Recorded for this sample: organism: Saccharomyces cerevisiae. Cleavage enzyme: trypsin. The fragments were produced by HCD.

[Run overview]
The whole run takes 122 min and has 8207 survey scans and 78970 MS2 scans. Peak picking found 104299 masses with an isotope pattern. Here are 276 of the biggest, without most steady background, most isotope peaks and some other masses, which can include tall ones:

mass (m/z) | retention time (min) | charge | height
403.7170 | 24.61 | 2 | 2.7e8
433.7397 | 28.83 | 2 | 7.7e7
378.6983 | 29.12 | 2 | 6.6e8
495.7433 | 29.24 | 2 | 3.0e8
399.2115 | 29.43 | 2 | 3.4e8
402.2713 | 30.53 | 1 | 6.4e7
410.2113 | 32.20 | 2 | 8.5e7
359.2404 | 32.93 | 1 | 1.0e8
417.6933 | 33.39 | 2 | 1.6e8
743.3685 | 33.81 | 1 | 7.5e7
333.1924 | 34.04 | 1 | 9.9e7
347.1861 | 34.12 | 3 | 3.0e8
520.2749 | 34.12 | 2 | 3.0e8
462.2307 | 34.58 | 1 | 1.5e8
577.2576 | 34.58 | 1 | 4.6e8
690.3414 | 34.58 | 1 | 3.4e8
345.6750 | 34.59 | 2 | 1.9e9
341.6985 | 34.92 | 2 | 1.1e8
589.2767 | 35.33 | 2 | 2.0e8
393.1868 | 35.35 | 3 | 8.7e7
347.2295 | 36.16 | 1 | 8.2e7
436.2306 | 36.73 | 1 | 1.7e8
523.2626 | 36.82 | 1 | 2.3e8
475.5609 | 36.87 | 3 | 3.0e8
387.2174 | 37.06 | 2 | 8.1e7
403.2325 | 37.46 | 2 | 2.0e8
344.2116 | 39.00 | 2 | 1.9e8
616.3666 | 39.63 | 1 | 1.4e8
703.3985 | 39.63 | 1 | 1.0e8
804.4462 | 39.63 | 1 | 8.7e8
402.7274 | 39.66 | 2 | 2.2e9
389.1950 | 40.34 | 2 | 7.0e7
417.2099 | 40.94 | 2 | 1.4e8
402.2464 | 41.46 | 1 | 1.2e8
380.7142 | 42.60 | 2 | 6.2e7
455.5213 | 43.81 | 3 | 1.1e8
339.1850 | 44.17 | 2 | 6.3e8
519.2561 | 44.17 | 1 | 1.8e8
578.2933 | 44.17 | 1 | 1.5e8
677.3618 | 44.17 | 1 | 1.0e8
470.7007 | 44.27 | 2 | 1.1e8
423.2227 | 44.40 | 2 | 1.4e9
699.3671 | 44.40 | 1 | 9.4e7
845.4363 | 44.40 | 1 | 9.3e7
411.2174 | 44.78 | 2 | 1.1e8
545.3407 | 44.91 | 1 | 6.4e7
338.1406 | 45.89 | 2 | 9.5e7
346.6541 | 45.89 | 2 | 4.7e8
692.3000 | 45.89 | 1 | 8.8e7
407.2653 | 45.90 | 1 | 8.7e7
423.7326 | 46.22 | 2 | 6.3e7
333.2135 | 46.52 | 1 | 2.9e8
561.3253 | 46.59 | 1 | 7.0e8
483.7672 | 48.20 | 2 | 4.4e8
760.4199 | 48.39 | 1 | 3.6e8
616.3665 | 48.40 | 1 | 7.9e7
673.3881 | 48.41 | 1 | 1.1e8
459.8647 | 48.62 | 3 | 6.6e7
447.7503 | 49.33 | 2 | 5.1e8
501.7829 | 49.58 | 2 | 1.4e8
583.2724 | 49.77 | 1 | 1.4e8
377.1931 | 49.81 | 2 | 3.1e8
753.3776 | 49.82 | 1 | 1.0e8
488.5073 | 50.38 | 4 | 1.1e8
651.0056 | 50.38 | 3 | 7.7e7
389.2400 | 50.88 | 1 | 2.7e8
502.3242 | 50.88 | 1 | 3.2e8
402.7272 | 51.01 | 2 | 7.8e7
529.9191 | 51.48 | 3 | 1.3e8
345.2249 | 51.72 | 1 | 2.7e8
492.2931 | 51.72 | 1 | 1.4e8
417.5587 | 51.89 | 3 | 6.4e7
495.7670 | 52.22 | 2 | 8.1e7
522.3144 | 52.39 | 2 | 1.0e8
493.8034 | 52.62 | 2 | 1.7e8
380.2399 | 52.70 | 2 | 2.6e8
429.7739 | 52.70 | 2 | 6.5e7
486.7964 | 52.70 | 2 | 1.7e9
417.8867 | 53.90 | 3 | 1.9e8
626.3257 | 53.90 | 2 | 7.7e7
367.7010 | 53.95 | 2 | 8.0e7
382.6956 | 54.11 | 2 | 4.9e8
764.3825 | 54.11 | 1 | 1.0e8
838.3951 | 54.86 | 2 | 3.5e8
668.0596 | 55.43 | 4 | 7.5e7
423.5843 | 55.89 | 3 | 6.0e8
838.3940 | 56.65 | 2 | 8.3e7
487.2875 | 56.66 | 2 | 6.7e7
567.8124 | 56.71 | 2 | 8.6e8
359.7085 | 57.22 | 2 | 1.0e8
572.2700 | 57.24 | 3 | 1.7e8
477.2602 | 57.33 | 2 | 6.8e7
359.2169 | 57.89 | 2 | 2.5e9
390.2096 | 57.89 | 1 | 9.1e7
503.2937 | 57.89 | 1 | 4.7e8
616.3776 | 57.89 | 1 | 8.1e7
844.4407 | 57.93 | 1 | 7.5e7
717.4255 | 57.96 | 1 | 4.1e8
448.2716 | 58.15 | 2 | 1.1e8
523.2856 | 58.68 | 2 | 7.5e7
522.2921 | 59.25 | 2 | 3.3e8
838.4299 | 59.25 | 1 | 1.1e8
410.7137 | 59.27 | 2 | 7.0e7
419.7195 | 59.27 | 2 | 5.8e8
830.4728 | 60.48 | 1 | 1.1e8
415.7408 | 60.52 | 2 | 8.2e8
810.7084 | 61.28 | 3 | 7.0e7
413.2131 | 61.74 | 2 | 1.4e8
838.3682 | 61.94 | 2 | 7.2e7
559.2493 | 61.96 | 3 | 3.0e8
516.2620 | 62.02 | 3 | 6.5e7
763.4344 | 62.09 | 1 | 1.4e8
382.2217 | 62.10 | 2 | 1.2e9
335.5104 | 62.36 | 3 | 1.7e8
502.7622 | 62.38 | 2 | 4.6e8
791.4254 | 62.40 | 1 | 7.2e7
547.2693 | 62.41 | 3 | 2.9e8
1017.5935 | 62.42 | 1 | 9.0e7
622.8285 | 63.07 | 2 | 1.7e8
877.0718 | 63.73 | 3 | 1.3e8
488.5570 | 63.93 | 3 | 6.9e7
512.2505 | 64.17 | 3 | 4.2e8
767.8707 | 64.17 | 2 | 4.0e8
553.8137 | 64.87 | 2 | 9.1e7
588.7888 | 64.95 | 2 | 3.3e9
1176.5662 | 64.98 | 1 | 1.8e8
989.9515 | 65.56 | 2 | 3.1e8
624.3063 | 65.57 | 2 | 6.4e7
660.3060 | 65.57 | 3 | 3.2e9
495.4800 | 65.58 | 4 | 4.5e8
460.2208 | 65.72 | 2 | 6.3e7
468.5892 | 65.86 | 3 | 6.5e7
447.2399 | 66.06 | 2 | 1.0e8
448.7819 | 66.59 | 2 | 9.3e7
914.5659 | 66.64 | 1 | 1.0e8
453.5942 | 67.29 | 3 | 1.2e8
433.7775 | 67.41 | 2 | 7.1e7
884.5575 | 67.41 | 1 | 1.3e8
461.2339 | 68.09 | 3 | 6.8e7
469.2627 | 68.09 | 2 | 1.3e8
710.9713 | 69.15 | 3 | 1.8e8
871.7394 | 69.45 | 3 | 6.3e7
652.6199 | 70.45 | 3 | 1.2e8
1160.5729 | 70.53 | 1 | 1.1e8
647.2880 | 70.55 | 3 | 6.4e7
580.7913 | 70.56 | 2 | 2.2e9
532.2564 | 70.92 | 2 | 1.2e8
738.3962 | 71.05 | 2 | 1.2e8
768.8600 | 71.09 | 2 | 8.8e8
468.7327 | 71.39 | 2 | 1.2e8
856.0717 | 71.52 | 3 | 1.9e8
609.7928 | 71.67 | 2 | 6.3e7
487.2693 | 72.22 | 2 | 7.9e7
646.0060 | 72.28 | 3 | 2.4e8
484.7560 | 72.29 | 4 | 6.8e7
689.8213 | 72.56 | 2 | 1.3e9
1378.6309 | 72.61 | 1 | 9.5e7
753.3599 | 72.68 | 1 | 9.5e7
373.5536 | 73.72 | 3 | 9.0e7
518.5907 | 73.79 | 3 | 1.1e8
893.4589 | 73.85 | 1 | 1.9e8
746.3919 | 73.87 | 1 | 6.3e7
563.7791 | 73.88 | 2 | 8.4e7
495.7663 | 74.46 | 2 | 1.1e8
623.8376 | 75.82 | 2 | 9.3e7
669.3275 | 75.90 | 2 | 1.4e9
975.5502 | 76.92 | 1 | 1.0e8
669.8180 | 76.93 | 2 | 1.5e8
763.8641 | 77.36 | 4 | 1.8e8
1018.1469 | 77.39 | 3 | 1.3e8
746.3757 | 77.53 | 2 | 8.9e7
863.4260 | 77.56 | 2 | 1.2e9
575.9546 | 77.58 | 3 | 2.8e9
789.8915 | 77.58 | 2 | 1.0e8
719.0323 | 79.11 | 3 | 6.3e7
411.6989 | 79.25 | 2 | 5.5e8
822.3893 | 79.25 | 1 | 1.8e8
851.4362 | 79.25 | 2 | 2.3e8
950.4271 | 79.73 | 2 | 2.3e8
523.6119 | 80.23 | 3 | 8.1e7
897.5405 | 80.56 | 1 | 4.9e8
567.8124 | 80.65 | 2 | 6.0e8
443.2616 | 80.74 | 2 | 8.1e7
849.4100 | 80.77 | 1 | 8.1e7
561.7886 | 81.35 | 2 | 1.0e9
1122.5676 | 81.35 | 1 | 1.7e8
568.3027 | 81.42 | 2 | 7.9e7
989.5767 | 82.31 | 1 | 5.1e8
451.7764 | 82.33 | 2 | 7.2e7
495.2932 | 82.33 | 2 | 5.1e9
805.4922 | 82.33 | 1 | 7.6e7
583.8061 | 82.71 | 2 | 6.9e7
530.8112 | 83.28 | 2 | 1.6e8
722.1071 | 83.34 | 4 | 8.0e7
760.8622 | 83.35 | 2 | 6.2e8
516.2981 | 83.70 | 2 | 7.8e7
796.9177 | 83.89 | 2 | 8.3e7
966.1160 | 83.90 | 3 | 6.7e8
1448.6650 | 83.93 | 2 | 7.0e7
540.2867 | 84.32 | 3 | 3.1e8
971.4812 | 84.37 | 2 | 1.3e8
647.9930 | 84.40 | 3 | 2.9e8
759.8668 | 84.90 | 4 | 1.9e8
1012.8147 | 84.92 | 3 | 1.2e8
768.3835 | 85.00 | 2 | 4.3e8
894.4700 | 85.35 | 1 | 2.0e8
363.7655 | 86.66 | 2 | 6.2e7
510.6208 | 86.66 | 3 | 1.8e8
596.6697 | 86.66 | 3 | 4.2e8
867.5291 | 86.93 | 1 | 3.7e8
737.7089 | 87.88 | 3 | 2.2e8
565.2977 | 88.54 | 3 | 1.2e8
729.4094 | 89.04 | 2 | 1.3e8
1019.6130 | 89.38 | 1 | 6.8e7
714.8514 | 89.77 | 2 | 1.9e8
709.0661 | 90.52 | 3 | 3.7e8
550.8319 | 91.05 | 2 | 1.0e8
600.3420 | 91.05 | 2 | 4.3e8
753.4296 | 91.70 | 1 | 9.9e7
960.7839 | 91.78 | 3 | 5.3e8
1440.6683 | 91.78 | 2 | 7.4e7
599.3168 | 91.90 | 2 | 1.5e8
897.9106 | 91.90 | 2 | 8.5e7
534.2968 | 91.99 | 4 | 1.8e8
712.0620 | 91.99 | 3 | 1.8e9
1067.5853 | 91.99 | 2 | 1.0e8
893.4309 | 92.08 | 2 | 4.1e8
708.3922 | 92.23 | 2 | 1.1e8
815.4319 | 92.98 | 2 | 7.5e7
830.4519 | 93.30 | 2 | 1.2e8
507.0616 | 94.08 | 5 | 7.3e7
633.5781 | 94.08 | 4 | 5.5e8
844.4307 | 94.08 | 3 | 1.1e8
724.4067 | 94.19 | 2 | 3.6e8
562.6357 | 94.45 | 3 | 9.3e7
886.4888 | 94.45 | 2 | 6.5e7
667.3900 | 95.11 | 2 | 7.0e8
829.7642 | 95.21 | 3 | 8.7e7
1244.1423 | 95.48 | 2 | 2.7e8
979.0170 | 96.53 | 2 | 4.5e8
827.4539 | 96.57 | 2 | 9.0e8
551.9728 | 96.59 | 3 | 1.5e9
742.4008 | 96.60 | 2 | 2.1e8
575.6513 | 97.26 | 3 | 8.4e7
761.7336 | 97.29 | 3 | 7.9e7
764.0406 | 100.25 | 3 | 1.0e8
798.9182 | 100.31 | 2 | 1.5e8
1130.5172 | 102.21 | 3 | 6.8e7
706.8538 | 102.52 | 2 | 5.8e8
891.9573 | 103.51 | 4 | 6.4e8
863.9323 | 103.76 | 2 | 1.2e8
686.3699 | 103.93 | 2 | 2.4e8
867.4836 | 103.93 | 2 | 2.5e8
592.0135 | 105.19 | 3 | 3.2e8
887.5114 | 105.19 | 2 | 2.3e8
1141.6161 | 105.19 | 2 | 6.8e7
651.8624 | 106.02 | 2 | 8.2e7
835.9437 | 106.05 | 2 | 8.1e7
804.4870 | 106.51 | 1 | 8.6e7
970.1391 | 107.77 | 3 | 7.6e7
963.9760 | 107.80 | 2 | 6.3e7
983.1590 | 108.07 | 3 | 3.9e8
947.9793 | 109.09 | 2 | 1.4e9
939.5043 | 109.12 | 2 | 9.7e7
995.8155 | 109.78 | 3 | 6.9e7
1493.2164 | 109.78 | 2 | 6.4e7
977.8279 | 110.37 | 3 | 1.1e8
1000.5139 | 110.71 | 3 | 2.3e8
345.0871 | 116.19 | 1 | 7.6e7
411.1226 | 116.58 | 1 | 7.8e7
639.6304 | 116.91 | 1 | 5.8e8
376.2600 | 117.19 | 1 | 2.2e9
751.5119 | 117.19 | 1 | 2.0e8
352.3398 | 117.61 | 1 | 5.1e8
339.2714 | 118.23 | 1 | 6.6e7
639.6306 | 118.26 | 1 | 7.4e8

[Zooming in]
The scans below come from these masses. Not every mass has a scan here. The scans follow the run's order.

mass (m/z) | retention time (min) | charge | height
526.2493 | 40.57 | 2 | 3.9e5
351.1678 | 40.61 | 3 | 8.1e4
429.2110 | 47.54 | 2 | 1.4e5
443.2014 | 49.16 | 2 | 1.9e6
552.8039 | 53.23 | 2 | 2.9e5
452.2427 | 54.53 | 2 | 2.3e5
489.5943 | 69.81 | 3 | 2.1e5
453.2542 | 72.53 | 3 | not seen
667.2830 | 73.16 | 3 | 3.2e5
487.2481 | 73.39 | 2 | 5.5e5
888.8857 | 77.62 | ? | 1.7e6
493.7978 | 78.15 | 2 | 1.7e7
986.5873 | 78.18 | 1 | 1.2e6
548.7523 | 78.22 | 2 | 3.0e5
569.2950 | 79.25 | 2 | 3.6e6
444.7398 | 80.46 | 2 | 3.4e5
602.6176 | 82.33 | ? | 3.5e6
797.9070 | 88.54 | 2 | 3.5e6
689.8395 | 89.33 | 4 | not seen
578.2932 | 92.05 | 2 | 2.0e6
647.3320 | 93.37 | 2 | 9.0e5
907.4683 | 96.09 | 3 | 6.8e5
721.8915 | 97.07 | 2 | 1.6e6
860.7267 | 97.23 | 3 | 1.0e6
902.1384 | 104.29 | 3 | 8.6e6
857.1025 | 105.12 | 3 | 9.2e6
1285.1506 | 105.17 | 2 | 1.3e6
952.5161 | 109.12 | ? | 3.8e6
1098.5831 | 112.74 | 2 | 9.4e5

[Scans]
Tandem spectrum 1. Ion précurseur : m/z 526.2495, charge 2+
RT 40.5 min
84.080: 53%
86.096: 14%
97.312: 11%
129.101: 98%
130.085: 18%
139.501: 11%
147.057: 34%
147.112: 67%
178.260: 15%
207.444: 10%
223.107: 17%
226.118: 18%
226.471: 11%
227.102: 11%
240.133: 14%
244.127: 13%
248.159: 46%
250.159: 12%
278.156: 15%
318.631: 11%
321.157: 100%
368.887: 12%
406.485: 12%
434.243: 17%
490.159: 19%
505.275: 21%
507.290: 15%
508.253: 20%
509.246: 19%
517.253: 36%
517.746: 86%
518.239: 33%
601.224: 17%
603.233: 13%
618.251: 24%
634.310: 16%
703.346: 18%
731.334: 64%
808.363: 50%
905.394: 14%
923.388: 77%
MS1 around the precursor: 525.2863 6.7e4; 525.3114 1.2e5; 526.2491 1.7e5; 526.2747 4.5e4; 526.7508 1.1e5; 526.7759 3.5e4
First choice: KDC[+71.0371]EAIC[+71.0371]K - 0.90
Fragment matches: K-NH3 immonium 84.080, L/I immonium 86.096, y1-H2O 129.101, y1-NH3 130.085, y1 147.112, b2-H2O 226.118, b2-NH3 227.102, b2 244.127, y2 321.157, y3 434.243, int DC[+71.0371]EA 490.159, y4 505.275, b5-NH3 601.224, b5 618.251, b6 731.334, y6 808.363, y7 923.388

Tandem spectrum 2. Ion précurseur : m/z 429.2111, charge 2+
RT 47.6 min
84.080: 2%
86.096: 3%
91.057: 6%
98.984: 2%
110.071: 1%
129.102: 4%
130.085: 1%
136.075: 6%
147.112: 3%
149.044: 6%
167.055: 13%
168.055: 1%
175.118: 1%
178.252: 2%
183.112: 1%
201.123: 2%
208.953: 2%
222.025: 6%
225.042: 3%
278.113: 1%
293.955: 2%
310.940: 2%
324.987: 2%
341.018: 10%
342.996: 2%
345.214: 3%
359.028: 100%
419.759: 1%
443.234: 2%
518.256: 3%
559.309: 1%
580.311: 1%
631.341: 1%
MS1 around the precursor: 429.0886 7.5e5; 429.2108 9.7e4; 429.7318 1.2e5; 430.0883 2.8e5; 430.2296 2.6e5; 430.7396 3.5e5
First choice: YNYAAQK - 0.80 / another sequence or form - 0.20
Fragment matches: K-NH3 immonium 84.080, y1-H2O 129.102, y1-NH3 130.085, Y immonium 136.075, y1 147.112, b2 278.113, y5 580.311

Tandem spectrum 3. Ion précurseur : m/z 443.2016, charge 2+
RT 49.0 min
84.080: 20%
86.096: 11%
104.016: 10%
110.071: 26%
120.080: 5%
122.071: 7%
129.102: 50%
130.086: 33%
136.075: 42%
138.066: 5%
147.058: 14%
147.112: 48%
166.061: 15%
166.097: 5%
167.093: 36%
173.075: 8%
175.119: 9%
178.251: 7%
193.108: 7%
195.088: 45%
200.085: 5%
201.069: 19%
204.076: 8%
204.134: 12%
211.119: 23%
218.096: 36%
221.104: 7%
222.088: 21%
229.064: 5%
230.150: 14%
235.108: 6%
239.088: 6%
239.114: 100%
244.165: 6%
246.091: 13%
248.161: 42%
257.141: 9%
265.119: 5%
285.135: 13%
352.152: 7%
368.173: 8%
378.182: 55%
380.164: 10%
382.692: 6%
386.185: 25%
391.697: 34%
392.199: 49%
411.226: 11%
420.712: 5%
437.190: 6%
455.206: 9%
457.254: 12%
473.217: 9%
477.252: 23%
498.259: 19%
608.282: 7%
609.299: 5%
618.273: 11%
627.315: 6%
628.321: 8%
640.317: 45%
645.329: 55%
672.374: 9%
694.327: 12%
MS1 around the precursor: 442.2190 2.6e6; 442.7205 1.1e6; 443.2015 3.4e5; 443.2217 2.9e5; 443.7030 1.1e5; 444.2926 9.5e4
First choice: AC[+71.0371]YVC[+71.0371]GK - 0.90
Fragment matches: K-NH3 immonium 84.080, y1-H2O 129.102, y1-NH3 130.086, Y immonium 136.075, y1 147.112, y2 204.134, a2 218.096, b2 246.091, y3 378.182, int C[+71.0371]YV 437.190, y4 477.252, y5 640.317
Probably mixed in: THFSYTK/2 at m/z 442.22, with b2 239.114, y2 248.161, b3 386.185, y3 411.226, b4 473.217, y4 498.259, y5 645.329

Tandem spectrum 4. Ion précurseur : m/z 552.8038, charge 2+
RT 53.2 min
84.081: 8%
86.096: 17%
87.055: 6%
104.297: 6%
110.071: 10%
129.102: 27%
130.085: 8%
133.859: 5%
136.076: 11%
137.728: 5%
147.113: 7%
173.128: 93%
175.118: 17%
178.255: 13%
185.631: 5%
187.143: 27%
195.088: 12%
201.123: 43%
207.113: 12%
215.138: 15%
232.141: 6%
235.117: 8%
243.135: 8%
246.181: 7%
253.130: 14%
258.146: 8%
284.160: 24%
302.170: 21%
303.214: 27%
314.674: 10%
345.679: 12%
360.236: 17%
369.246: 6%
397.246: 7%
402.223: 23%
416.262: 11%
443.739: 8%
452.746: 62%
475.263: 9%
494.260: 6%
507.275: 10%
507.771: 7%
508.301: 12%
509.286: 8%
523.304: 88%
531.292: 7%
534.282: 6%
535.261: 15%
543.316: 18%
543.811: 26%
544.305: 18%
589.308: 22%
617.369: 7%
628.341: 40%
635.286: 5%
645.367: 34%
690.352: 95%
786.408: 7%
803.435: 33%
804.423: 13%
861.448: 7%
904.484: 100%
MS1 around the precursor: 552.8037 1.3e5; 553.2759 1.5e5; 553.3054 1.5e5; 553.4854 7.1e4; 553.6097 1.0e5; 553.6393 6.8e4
First choice: SITITNDKGR - 0.99
Fragment matches: K-NH3 immonium 84.081, L/I immonium 86.096, N immonium 87.055, a2 173.128, y1 175.118, int IT-CO 187.143, b2 201.123, int IT 215.138, y2 232.141, b3-H2O 284.160, b3 302.170, y6(2+) 345.679, y3 360.236, b4-H2O 397.246, y7(2+) 402.223, y8-H2O(2+) 443.739, y8(2+) 452.746, y4 475.263, y9(2+) 509.286, y5 589.308, y6 690.352, y7-NH3 786.408, y7 803.435, y8 904.484

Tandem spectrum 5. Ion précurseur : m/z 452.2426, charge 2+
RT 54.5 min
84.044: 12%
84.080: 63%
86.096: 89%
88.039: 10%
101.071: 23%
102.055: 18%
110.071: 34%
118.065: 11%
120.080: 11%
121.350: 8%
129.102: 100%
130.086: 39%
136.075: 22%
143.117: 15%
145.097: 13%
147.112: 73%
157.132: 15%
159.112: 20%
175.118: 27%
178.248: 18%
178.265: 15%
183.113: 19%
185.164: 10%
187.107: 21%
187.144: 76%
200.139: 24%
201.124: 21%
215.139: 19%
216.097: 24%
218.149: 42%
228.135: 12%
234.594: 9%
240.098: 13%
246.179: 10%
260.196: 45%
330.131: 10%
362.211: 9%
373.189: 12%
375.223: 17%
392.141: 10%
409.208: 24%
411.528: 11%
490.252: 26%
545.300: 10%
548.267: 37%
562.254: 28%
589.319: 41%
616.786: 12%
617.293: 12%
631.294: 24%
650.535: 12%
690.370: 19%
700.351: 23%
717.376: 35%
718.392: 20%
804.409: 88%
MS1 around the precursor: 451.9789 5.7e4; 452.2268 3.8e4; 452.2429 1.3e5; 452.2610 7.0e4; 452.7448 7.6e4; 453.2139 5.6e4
First choice: VSQVDDLK - 0.99
Fragment matches: Q-NH3 immonium 84.044, K-NH3 immonium 84.080, L/I immonium 86.096, D immonium 88.039, Q immonium 101.071, y1-H2O 129.102, y1-NH3 130.086, y1 147.112, a2 159.112, b2 187.107, y2 260.196, int VDD 330.131, y3 375.223, y4 490.252, y5 589.319, y6-NH3 700.351, y6 717.376, y7 804.409

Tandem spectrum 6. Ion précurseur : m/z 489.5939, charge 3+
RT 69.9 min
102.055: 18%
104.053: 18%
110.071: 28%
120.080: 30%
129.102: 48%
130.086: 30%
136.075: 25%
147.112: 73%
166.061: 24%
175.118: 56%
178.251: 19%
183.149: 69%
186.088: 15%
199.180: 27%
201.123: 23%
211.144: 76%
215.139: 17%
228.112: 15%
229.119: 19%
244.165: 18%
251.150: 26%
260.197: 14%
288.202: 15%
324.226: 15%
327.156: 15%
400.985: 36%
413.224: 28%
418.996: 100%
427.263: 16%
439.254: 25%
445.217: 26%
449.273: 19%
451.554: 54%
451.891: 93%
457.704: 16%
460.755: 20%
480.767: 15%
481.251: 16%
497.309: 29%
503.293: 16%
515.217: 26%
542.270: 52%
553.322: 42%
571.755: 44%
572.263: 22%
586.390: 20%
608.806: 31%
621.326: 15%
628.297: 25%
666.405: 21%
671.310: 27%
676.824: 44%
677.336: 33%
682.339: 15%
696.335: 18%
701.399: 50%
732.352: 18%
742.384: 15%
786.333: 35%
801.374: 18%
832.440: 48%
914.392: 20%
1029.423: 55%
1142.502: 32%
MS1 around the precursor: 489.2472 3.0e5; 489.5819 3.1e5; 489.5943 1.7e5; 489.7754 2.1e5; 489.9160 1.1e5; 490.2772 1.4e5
First choice: IHGQSFMLHQIR - 0.98
Fragment matches: M immonium 104.053, H immonium 110.071, F immonium 120.080, y1 175.118, b2 251.150, y2 288.202, b6-NH3(2+) 327.156, y4 553.322, y10(2+) 608.806, y5 666.405, y11(2+) 677.336, b7 801.374
Probably mixed in: IPLIDQDEETHR/3 at m/z 489.25, with b2 211.144, b3 324.226, y3 413.224, y4 542.270, y5 671.310, y6 786.333, y7 914.392, y8 1029.423, y9 1142.502

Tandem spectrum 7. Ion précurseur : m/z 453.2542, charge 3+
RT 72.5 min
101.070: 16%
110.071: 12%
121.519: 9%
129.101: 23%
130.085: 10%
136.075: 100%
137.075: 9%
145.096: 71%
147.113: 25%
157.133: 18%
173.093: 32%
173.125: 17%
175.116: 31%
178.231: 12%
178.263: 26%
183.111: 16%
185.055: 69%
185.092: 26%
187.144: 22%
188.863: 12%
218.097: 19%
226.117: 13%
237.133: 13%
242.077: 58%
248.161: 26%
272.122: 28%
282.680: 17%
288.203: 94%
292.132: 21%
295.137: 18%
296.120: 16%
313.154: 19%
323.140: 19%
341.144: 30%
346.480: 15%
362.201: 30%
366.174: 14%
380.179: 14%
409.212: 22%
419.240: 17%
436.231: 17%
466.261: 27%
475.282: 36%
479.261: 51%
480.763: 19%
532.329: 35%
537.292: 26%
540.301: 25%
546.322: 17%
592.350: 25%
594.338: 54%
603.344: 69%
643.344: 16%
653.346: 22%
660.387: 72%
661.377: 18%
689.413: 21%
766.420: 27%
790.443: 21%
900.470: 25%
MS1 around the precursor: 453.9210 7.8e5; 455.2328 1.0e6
First choice: IVHELYGALNTK - 0.99
Fragment matches: H immonium 110.071, y1-H2O 129.101, y1-NH3 130.085, Y immonium 136.075, y1 147.113, y3-NH3(2+) 173.093, y2 248.161, y3 362.201, int VHE 366.174, y4 475.282, b4 479.261, y5 546.322, b5 592.350, y6 603.344, y7 766.420

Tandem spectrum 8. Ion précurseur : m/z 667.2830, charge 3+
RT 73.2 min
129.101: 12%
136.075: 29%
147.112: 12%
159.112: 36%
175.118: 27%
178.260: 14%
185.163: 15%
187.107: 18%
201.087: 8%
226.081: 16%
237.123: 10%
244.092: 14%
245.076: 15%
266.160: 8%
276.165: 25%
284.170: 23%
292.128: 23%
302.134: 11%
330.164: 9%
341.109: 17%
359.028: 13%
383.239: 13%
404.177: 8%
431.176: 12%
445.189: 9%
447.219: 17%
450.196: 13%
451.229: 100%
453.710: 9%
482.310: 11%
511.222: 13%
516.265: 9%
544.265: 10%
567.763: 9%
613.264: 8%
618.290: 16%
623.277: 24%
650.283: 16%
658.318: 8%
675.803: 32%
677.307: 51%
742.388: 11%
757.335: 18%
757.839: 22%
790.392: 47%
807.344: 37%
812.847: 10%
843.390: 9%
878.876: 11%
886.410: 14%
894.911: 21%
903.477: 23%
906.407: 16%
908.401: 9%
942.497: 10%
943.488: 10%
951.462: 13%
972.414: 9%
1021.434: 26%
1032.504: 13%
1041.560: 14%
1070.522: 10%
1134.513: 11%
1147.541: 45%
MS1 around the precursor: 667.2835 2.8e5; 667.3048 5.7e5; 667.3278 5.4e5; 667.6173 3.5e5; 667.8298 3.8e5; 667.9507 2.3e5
First choice: ENDQYDTLDVGHYC[+71.0371]EK - 0.90
Fragment matches: y1-H2O 129.101, Y immonium 136.075, y1 147.112, b2-H2O 226.081, b2 244.092, int DTL 330.164, b3-H2O 341.109, y6(2+) 404.177, int DTLD 445.189, y3 450.196, y7(2+) 453.710, y8(2+) 511.222, y9(2+) 567.763, y4 613.264, y10(2+) 618.290, y11(2+) 675.803, y12(2+) 757.335, y12(2+) 13C 757.839, y6 807.344, y13-NH3(2+) 812.847, y14(2+) 878.876, y7 906.407, y8 1021.434, y9 1134.513

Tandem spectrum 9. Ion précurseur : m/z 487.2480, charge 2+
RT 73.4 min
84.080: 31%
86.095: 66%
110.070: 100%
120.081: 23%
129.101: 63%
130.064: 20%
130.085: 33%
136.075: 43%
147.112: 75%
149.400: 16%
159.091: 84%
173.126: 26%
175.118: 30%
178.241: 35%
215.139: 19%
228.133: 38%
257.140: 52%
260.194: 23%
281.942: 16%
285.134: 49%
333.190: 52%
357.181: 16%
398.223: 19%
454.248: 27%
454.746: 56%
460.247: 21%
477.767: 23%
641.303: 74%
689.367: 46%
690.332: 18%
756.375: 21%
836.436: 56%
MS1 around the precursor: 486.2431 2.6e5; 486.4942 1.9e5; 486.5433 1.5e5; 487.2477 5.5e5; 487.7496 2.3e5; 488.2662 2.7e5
First choice: HFLNEWK - 0.98
Fragment matches: K-NH3 immonium 84.080, L/I immonium 86.095, H immonium 110.070, F immonium 120.081, y1-H2O 129.101, y1-NH3 130.085, y1 147.112, W immonium 159.091, int LN 228.133, a2 257.140, b2 285.134, y2 333.190, b3 398.223, b5 641.303, y5 689.367, y6 836.436

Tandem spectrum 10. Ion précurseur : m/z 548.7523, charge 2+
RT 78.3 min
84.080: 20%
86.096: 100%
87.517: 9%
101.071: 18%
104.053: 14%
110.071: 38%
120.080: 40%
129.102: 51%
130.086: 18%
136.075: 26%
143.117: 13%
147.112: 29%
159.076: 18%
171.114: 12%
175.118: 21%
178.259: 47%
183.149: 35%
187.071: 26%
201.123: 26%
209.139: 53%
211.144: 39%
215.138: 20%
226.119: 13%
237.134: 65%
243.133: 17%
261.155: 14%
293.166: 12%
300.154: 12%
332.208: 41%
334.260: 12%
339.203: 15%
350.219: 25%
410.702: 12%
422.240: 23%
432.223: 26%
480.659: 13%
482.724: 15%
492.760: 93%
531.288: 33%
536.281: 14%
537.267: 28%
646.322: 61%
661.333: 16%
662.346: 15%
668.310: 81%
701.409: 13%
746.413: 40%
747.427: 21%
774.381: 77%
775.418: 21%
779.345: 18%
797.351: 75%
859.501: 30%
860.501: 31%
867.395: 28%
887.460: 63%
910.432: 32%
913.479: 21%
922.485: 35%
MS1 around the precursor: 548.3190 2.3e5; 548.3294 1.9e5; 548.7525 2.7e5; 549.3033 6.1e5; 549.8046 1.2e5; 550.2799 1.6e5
First choice: ADLEMDFQK - 0.99
Fragment matches: K-NH3 immonium 84.080, L/I immonium 86.096, Q immonium 101.071, M immonium 104.053, F immonium 120.080, y1-H2O 129.102, y1-NH3 130.086, y1 147.112, a2 159.076, b2 187.071, b3 300.154, y3 422.240, y4 537.267, y5 668.310, y6-H2O 779.345, y6 797.351, y7 910.432

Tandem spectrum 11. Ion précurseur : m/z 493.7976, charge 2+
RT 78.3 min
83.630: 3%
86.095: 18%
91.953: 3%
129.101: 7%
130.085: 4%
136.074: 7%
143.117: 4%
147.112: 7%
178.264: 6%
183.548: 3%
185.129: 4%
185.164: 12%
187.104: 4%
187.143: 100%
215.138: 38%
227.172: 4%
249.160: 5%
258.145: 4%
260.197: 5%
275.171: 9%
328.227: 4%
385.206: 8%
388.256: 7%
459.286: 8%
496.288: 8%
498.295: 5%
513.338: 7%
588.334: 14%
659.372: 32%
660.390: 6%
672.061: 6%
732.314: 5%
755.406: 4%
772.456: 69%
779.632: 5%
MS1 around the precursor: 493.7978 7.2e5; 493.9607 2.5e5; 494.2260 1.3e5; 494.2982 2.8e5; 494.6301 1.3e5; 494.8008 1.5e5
First choice: TIIAEALQK - 0.99
Fragment matches: L/I immonium 86.095, y1-H2O 129.101, y1-NH3 130.085, y1 147.112, int IA 185.129, a2 187.143, b2 215.138, y2-NH3 258.145, y2 275.171, b3 328.227, int IAEA 385.206, y3 388.256, y4 459.286, y5 588.334, y6 659.372, y7 772.456

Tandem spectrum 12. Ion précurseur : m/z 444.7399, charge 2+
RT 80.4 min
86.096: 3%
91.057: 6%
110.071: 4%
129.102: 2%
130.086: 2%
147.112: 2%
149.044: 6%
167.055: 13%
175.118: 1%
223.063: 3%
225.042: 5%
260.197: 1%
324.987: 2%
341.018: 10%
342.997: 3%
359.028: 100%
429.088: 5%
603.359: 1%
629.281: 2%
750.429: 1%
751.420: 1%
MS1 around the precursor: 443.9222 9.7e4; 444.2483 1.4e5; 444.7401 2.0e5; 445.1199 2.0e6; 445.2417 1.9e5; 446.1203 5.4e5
First choice: HSFWALK - 0.90
Fragment matches: L/I immonium 86.096, H immonium 110.071, y1-H2O 129.102, y1-NH3 130.086, y1 147.112, y2 260.197, b5 629.281, y6 751.420

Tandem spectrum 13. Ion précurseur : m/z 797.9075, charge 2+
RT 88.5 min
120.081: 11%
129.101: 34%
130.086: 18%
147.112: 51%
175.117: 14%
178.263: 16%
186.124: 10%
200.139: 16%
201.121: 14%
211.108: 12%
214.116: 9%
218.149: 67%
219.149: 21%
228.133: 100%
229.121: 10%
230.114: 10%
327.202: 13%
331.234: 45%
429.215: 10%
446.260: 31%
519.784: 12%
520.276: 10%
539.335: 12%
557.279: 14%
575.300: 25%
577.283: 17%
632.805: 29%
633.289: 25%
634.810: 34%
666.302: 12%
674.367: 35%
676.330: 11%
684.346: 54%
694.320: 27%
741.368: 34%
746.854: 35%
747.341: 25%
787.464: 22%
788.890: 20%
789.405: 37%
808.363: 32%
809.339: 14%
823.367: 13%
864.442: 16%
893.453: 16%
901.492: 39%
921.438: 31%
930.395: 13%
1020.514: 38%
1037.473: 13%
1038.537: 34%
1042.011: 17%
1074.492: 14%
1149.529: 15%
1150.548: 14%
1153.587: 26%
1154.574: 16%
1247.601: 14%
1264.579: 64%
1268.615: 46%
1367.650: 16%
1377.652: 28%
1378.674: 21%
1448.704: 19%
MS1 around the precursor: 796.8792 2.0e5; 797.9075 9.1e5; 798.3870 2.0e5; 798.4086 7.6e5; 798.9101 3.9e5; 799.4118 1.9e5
First choice: LNVDDHNLVEDLAK - 0.99
Fragment matches: y1-H2O 129.101, y1-NH3 130.086, y1 147.112, a2 200.139, y2-NH3 201.121, b2-NH3 211.108, y2 218.149, b2 228.133, b3 327.202, y3 331.234, y4 446.260, y9(2+) 519.784, y5 575.300, b11(2+) 632.805, y11(2+) 634.810, y6 674.367, y12(2+) 684.346, b6 694.320, y13(2+) 741.368, y7 787.464, parent-H2O(2+) 788.890, parent-NH3(2+) 789.405, b7 808.363, a8 893.453, y8 901.492, b8 921.438, b9 1020.514, y10 1153.587, b11 1264.579, y11 1268.615, b12 1377.652, b13 1448.704

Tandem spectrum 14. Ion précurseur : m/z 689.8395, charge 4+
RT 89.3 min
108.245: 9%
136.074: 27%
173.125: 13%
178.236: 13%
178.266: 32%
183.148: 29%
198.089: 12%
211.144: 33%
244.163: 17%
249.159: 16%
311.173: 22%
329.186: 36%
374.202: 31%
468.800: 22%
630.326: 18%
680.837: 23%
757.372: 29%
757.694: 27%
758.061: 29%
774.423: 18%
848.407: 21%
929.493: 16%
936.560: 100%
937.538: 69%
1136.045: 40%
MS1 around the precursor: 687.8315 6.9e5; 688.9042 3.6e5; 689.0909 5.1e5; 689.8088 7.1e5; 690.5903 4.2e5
First choice: unidentified

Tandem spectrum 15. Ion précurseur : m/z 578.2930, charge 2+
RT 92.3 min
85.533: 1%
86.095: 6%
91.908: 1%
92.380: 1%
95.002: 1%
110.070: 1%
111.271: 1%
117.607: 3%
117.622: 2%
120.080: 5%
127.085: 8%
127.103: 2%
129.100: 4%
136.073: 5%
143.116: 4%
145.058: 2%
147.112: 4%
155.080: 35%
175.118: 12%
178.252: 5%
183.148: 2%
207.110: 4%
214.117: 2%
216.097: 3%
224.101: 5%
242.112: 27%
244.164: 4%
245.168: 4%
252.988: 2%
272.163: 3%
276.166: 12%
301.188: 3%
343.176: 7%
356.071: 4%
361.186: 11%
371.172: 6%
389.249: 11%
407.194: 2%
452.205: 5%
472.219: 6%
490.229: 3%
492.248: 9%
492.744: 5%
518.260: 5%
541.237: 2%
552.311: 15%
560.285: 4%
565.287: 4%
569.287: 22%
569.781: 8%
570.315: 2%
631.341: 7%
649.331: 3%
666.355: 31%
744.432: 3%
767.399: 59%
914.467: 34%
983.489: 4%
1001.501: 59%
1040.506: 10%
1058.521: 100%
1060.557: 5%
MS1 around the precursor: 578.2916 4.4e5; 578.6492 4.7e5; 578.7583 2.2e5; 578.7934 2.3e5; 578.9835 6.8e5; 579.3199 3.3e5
First choice: PGSFTNYITR - 0.99
Fragment matches: L/I immonium 86.095, F immonium 120.080, a2 127.085, Y immonium 136.073, b2 155.080, y1 175.118, a3 214.117, int TN 216.097, b3-H2O 224.101, b3 242.112, y2 276.166, b4-H2O 371.172, y3 389.249, b5-H2O 472.219, b5 490.229, y8-H2O(2+) 492.248, y8-NH3(2+) 492.744, y4 552.311, parent-H2O(2+) 569.287, parent-NH3(2+) 569.781, y5-NH3 649.331, y5 666.355, y6 767.399, y7 914.467, y8-H2O 983.489, y8 1001.501, y9-H2O 1040.506, y9 1058.521

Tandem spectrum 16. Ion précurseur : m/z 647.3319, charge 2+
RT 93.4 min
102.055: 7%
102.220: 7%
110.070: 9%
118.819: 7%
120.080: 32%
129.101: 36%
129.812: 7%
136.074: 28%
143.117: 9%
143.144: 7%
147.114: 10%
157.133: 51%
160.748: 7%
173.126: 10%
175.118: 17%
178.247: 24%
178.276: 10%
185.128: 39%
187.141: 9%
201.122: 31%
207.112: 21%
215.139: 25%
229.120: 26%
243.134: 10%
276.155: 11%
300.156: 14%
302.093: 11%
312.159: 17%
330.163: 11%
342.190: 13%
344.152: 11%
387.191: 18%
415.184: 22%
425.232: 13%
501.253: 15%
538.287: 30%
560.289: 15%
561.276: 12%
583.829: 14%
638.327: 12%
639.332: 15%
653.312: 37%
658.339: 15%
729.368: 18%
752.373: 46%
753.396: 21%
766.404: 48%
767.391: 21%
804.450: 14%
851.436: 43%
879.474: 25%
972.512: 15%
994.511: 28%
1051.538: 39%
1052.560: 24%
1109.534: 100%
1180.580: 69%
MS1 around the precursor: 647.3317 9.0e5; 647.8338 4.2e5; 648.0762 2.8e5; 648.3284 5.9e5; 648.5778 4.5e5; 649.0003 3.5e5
First choice: IADDLIDYVEK - 0.99
Fragment matches: E immonium 102.055, y1-H2O 129.101, Y immonium 136.074, y1 147.114, a2 157.133, b2 185.128, int DL-CO 201.122, int DL 229.120, y2 276.155, b3 300.156, b4 415.184, y4 538.287, parent-H2O(2+) 638.327, y5 653.312, y6 766.404, y7 879.474, y8 994.511, y9 1109.534, y10 1180.580

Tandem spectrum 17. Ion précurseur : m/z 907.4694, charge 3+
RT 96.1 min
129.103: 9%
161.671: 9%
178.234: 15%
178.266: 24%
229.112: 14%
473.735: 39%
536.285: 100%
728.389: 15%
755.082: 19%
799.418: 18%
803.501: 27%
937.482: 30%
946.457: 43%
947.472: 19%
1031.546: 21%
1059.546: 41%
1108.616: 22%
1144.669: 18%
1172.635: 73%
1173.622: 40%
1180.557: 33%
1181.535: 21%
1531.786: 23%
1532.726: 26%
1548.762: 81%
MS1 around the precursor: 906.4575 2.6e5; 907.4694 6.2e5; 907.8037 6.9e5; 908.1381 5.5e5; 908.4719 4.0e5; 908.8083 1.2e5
First choice: LRDTLEAM(+15.99)LLPASLNENSSIPYTR - 0.90
Fragment matches: b8(2+) 473.735, y4 536.285, b6 728.389, b7 799.418, y8 937.482, b8 946.457, a9 1031.546, b9 1059.546, b10 1172.635, y10 1180.557, y14 1548.762

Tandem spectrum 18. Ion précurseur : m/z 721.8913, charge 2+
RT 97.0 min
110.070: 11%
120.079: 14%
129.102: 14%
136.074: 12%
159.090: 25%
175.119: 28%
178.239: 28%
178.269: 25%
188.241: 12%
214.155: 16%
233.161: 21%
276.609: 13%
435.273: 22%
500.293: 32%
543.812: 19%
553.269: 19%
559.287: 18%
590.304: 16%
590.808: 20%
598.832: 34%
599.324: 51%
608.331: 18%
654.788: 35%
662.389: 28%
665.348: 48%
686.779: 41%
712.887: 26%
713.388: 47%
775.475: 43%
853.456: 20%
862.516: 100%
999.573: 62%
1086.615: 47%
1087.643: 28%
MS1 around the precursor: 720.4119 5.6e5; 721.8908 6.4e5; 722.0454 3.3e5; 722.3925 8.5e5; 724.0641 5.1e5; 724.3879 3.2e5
First choice: IDQSHSLNLFLR - 0.99
Fragment matches: H immonium 110.070, F immonium 120.079, y1 175.119, y3 435.273, y8(2+) 500.293, y9(2+) 543.812, y10-H2O(2+) 598.832, y10-NH3(2+) 599.324, y5 662.389, y11(2+) 665.348, parent-H2O(2+) 712.887, parent-NH3(2+) 713.388, y6 775.475, y7 862.516, y8 999.573, y9 1086.615

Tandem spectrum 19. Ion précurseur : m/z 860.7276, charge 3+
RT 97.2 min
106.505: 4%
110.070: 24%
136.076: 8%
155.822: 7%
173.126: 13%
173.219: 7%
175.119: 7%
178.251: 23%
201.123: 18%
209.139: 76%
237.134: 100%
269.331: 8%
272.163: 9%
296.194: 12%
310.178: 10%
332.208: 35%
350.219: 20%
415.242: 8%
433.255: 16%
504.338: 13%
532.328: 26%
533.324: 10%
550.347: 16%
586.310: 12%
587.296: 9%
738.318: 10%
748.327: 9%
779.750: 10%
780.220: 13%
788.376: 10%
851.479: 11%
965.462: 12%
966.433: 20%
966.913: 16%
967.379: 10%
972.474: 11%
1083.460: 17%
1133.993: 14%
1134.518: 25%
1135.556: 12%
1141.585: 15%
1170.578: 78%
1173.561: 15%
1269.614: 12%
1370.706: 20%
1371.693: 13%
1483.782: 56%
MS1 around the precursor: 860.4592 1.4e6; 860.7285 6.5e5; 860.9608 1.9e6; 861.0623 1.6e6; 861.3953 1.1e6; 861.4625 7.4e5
First choice: LSITSFDQDVDDAHAIDQM(+15.99)TWR - 0.90
Fragment matches: H immonium 110.070, a2 173.126, y1 175.119, b2 201.123, b3-H2O 296.194, y6-CH4SO 788.376, y7 965.462, y18(2+) 1083.460, y19(2+) 1133.993, y9 1173.561

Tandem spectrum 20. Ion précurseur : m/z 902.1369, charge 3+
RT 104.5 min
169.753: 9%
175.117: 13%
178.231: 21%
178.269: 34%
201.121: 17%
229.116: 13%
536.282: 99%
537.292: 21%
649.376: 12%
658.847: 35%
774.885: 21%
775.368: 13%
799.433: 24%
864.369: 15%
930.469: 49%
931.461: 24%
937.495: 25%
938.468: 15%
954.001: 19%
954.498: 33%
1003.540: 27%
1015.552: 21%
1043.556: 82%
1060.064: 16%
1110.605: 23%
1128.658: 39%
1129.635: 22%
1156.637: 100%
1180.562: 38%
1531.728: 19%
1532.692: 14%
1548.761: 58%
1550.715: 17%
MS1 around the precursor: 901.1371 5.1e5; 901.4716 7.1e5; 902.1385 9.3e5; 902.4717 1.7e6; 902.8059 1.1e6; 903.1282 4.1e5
Relative to scan 17, this peptide measures about 16.00 Da lighter. Shared peaks include that scan's b7, y4, y10 and y14. Moved by the same mass: that scan's b8 to 930.469, b9 to 1043.556, b10 to 1156.637.
First choice: LRDTLEAMLLPASLNENSSIPYTR - 0.90
Fragment matches: y1 175.117, int SL 201.121, y4 536.282, y14(2+) 774.885, b7 799.433, b8 930.469, a9 1015.552, b9 1043.556, b10 1156.637, y10 1180.562, y14-NH3 1531.728, y14 1548.761

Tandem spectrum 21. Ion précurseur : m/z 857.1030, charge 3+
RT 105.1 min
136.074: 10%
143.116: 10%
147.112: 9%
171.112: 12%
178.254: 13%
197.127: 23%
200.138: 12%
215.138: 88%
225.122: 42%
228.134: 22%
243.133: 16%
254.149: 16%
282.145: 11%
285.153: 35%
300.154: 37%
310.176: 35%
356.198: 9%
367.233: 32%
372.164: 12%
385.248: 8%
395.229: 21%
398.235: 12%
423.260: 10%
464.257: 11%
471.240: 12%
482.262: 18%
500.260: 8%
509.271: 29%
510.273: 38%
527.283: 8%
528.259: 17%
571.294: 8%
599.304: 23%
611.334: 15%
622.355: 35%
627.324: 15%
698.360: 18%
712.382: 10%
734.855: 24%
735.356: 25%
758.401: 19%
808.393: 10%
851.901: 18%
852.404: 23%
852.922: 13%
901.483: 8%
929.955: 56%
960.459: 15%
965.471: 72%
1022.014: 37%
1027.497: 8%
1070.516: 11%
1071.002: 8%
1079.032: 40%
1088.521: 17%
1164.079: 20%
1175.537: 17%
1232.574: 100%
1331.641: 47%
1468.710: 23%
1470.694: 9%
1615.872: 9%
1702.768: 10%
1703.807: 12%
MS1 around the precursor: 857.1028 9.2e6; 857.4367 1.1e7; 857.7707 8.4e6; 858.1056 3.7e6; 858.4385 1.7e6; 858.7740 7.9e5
First choice: ELGLNLAGVSFHVGSGASDFTSLYK - 0.99
Fragment matches: Y immonium 136.074, int LG-CO 143.116, y1 147.112, int LG 171.112, int LN-CO 200.138, a2 215.138, b2-H2O 225.122, int LN 228.134, b2 243.133, b3-H2O 282.145, int GLN 285.153, b3 300.154, y2 310.176, int SFH 372.164, b4-H2O 395.229, int LGLN 398.235, y3 423.260, b5-H2O 509.271, b5 527.283, y5 611.334, b6-H2O 622.355, y14(2+) 734.855, y14(2+) 13C 735.356, y6 758.401, y15(2+) 808.393, y16(2+) 851.901, y16(2+) 13C 852.404, y18(2+) 929.955, y8 960.459, y19(2+) 965.471, y20(2+) 1022.014, y10-H2O 1070.516, y21(2+) 1079.032, y10 1088.521, y23(2+) 1164.079, y11 1175.537, y12 1232.574, y13 1331.641, y14 1468.710

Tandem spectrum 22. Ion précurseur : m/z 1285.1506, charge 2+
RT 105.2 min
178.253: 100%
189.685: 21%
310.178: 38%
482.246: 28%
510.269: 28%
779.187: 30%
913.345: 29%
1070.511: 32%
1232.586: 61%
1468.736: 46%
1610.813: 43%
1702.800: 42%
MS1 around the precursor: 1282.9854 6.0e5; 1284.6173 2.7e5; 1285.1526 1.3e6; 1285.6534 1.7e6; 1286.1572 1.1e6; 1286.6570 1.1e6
First choice: ELGLNLAGVSFHVGSGASDFTSLYK - 0.60 / another sequence or form - 0.40
Fragment matches: y2 310.178, y10-H2O 1070.511, y12 1232.586, y16 1702.800

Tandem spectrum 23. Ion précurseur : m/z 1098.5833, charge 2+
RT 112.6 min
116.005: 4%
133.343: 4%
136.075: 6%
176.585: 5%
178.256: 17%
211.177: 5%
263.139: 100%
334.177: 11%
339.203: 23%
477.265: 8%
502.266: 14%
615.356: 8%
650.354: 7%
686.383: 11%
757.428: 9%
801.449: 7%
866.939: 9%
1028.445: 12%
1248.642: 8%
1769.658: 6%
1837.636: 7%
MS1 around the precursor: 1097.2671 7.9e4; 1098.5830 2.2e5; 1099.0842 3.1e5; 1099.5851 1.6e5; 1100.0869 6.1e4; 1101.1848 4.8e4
First choice: YSIIVAATASEAAPLQYLAPF - 0.60 / another sequence or form - 0.40
Fragment matches: Y immonium 136.075, y2 263.139, y3 334.177, int PLQ 339.203, b4 477.265, int PLQY 502.266, int PLQYLA 686.383, b8-H2O 801.449, b13 1248.642

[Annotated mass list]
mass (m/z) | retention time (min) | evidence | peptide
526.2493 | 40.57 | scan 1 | KDC[+71.0371]EAIC[+71.0371]K
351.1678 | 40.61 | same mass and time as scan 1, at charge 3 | KDC[+71.0371]EAIC[+71.0371]K
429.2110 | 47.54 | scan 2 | YNYAAQK (uncertain)
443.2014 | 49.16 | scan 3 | AC[+71.0371]YVC[+71.0371]GK
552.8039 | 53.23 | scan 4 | SITITNDKGR
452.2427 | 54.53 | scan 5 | VSQVDDLK
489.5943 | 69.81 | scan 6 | IHGQSFMLHQIR
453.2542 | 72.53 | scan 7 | IVHELYGALNTK
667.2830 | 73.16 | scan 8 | ENDQYDTLDVGHYC[+71.0371]EK
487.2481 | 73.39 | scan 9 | HFLNEWK
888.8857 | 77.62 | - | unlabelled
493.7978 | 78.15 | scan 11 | TIIAEALQK
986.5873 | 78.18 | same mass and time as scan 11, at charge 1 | TIIAEALQK
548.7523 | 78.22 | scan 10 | ADLEMDFQK
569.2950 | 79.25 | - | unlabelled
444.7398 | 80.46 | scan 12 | HSFWALK
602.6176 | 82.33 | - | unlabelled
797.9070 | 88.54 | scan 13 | LNVDDHNLVEDLAK
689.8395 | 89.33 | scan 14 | unlabelled
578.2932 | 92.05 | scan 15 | PGSFTNYITR
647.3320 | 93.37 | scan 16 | IADDLIDYVEK
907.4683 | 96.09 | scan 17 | LRDTLEAM(+15.99)LLPASLNENSSIPYTR
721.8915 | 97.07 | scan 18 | IDQSHSLNLFLR
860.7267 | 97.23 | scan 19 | LSITSFDQDVDDAHAIDQM(+15.99)TWR
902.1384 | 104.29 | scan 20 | LRDTLEAMLLPASLNENSSIPYTR
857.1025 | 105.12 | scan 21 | ELGLNLAGVSFHVGSGASDFTSLYK
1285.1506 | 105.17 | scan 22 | ELGLNLAGVSFHVGSGASDFTSLYK (uncertain)
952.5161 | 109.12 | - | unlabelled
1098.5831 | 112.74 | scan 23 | YSIIVAATASEAAPLQYLAPF (uncertain)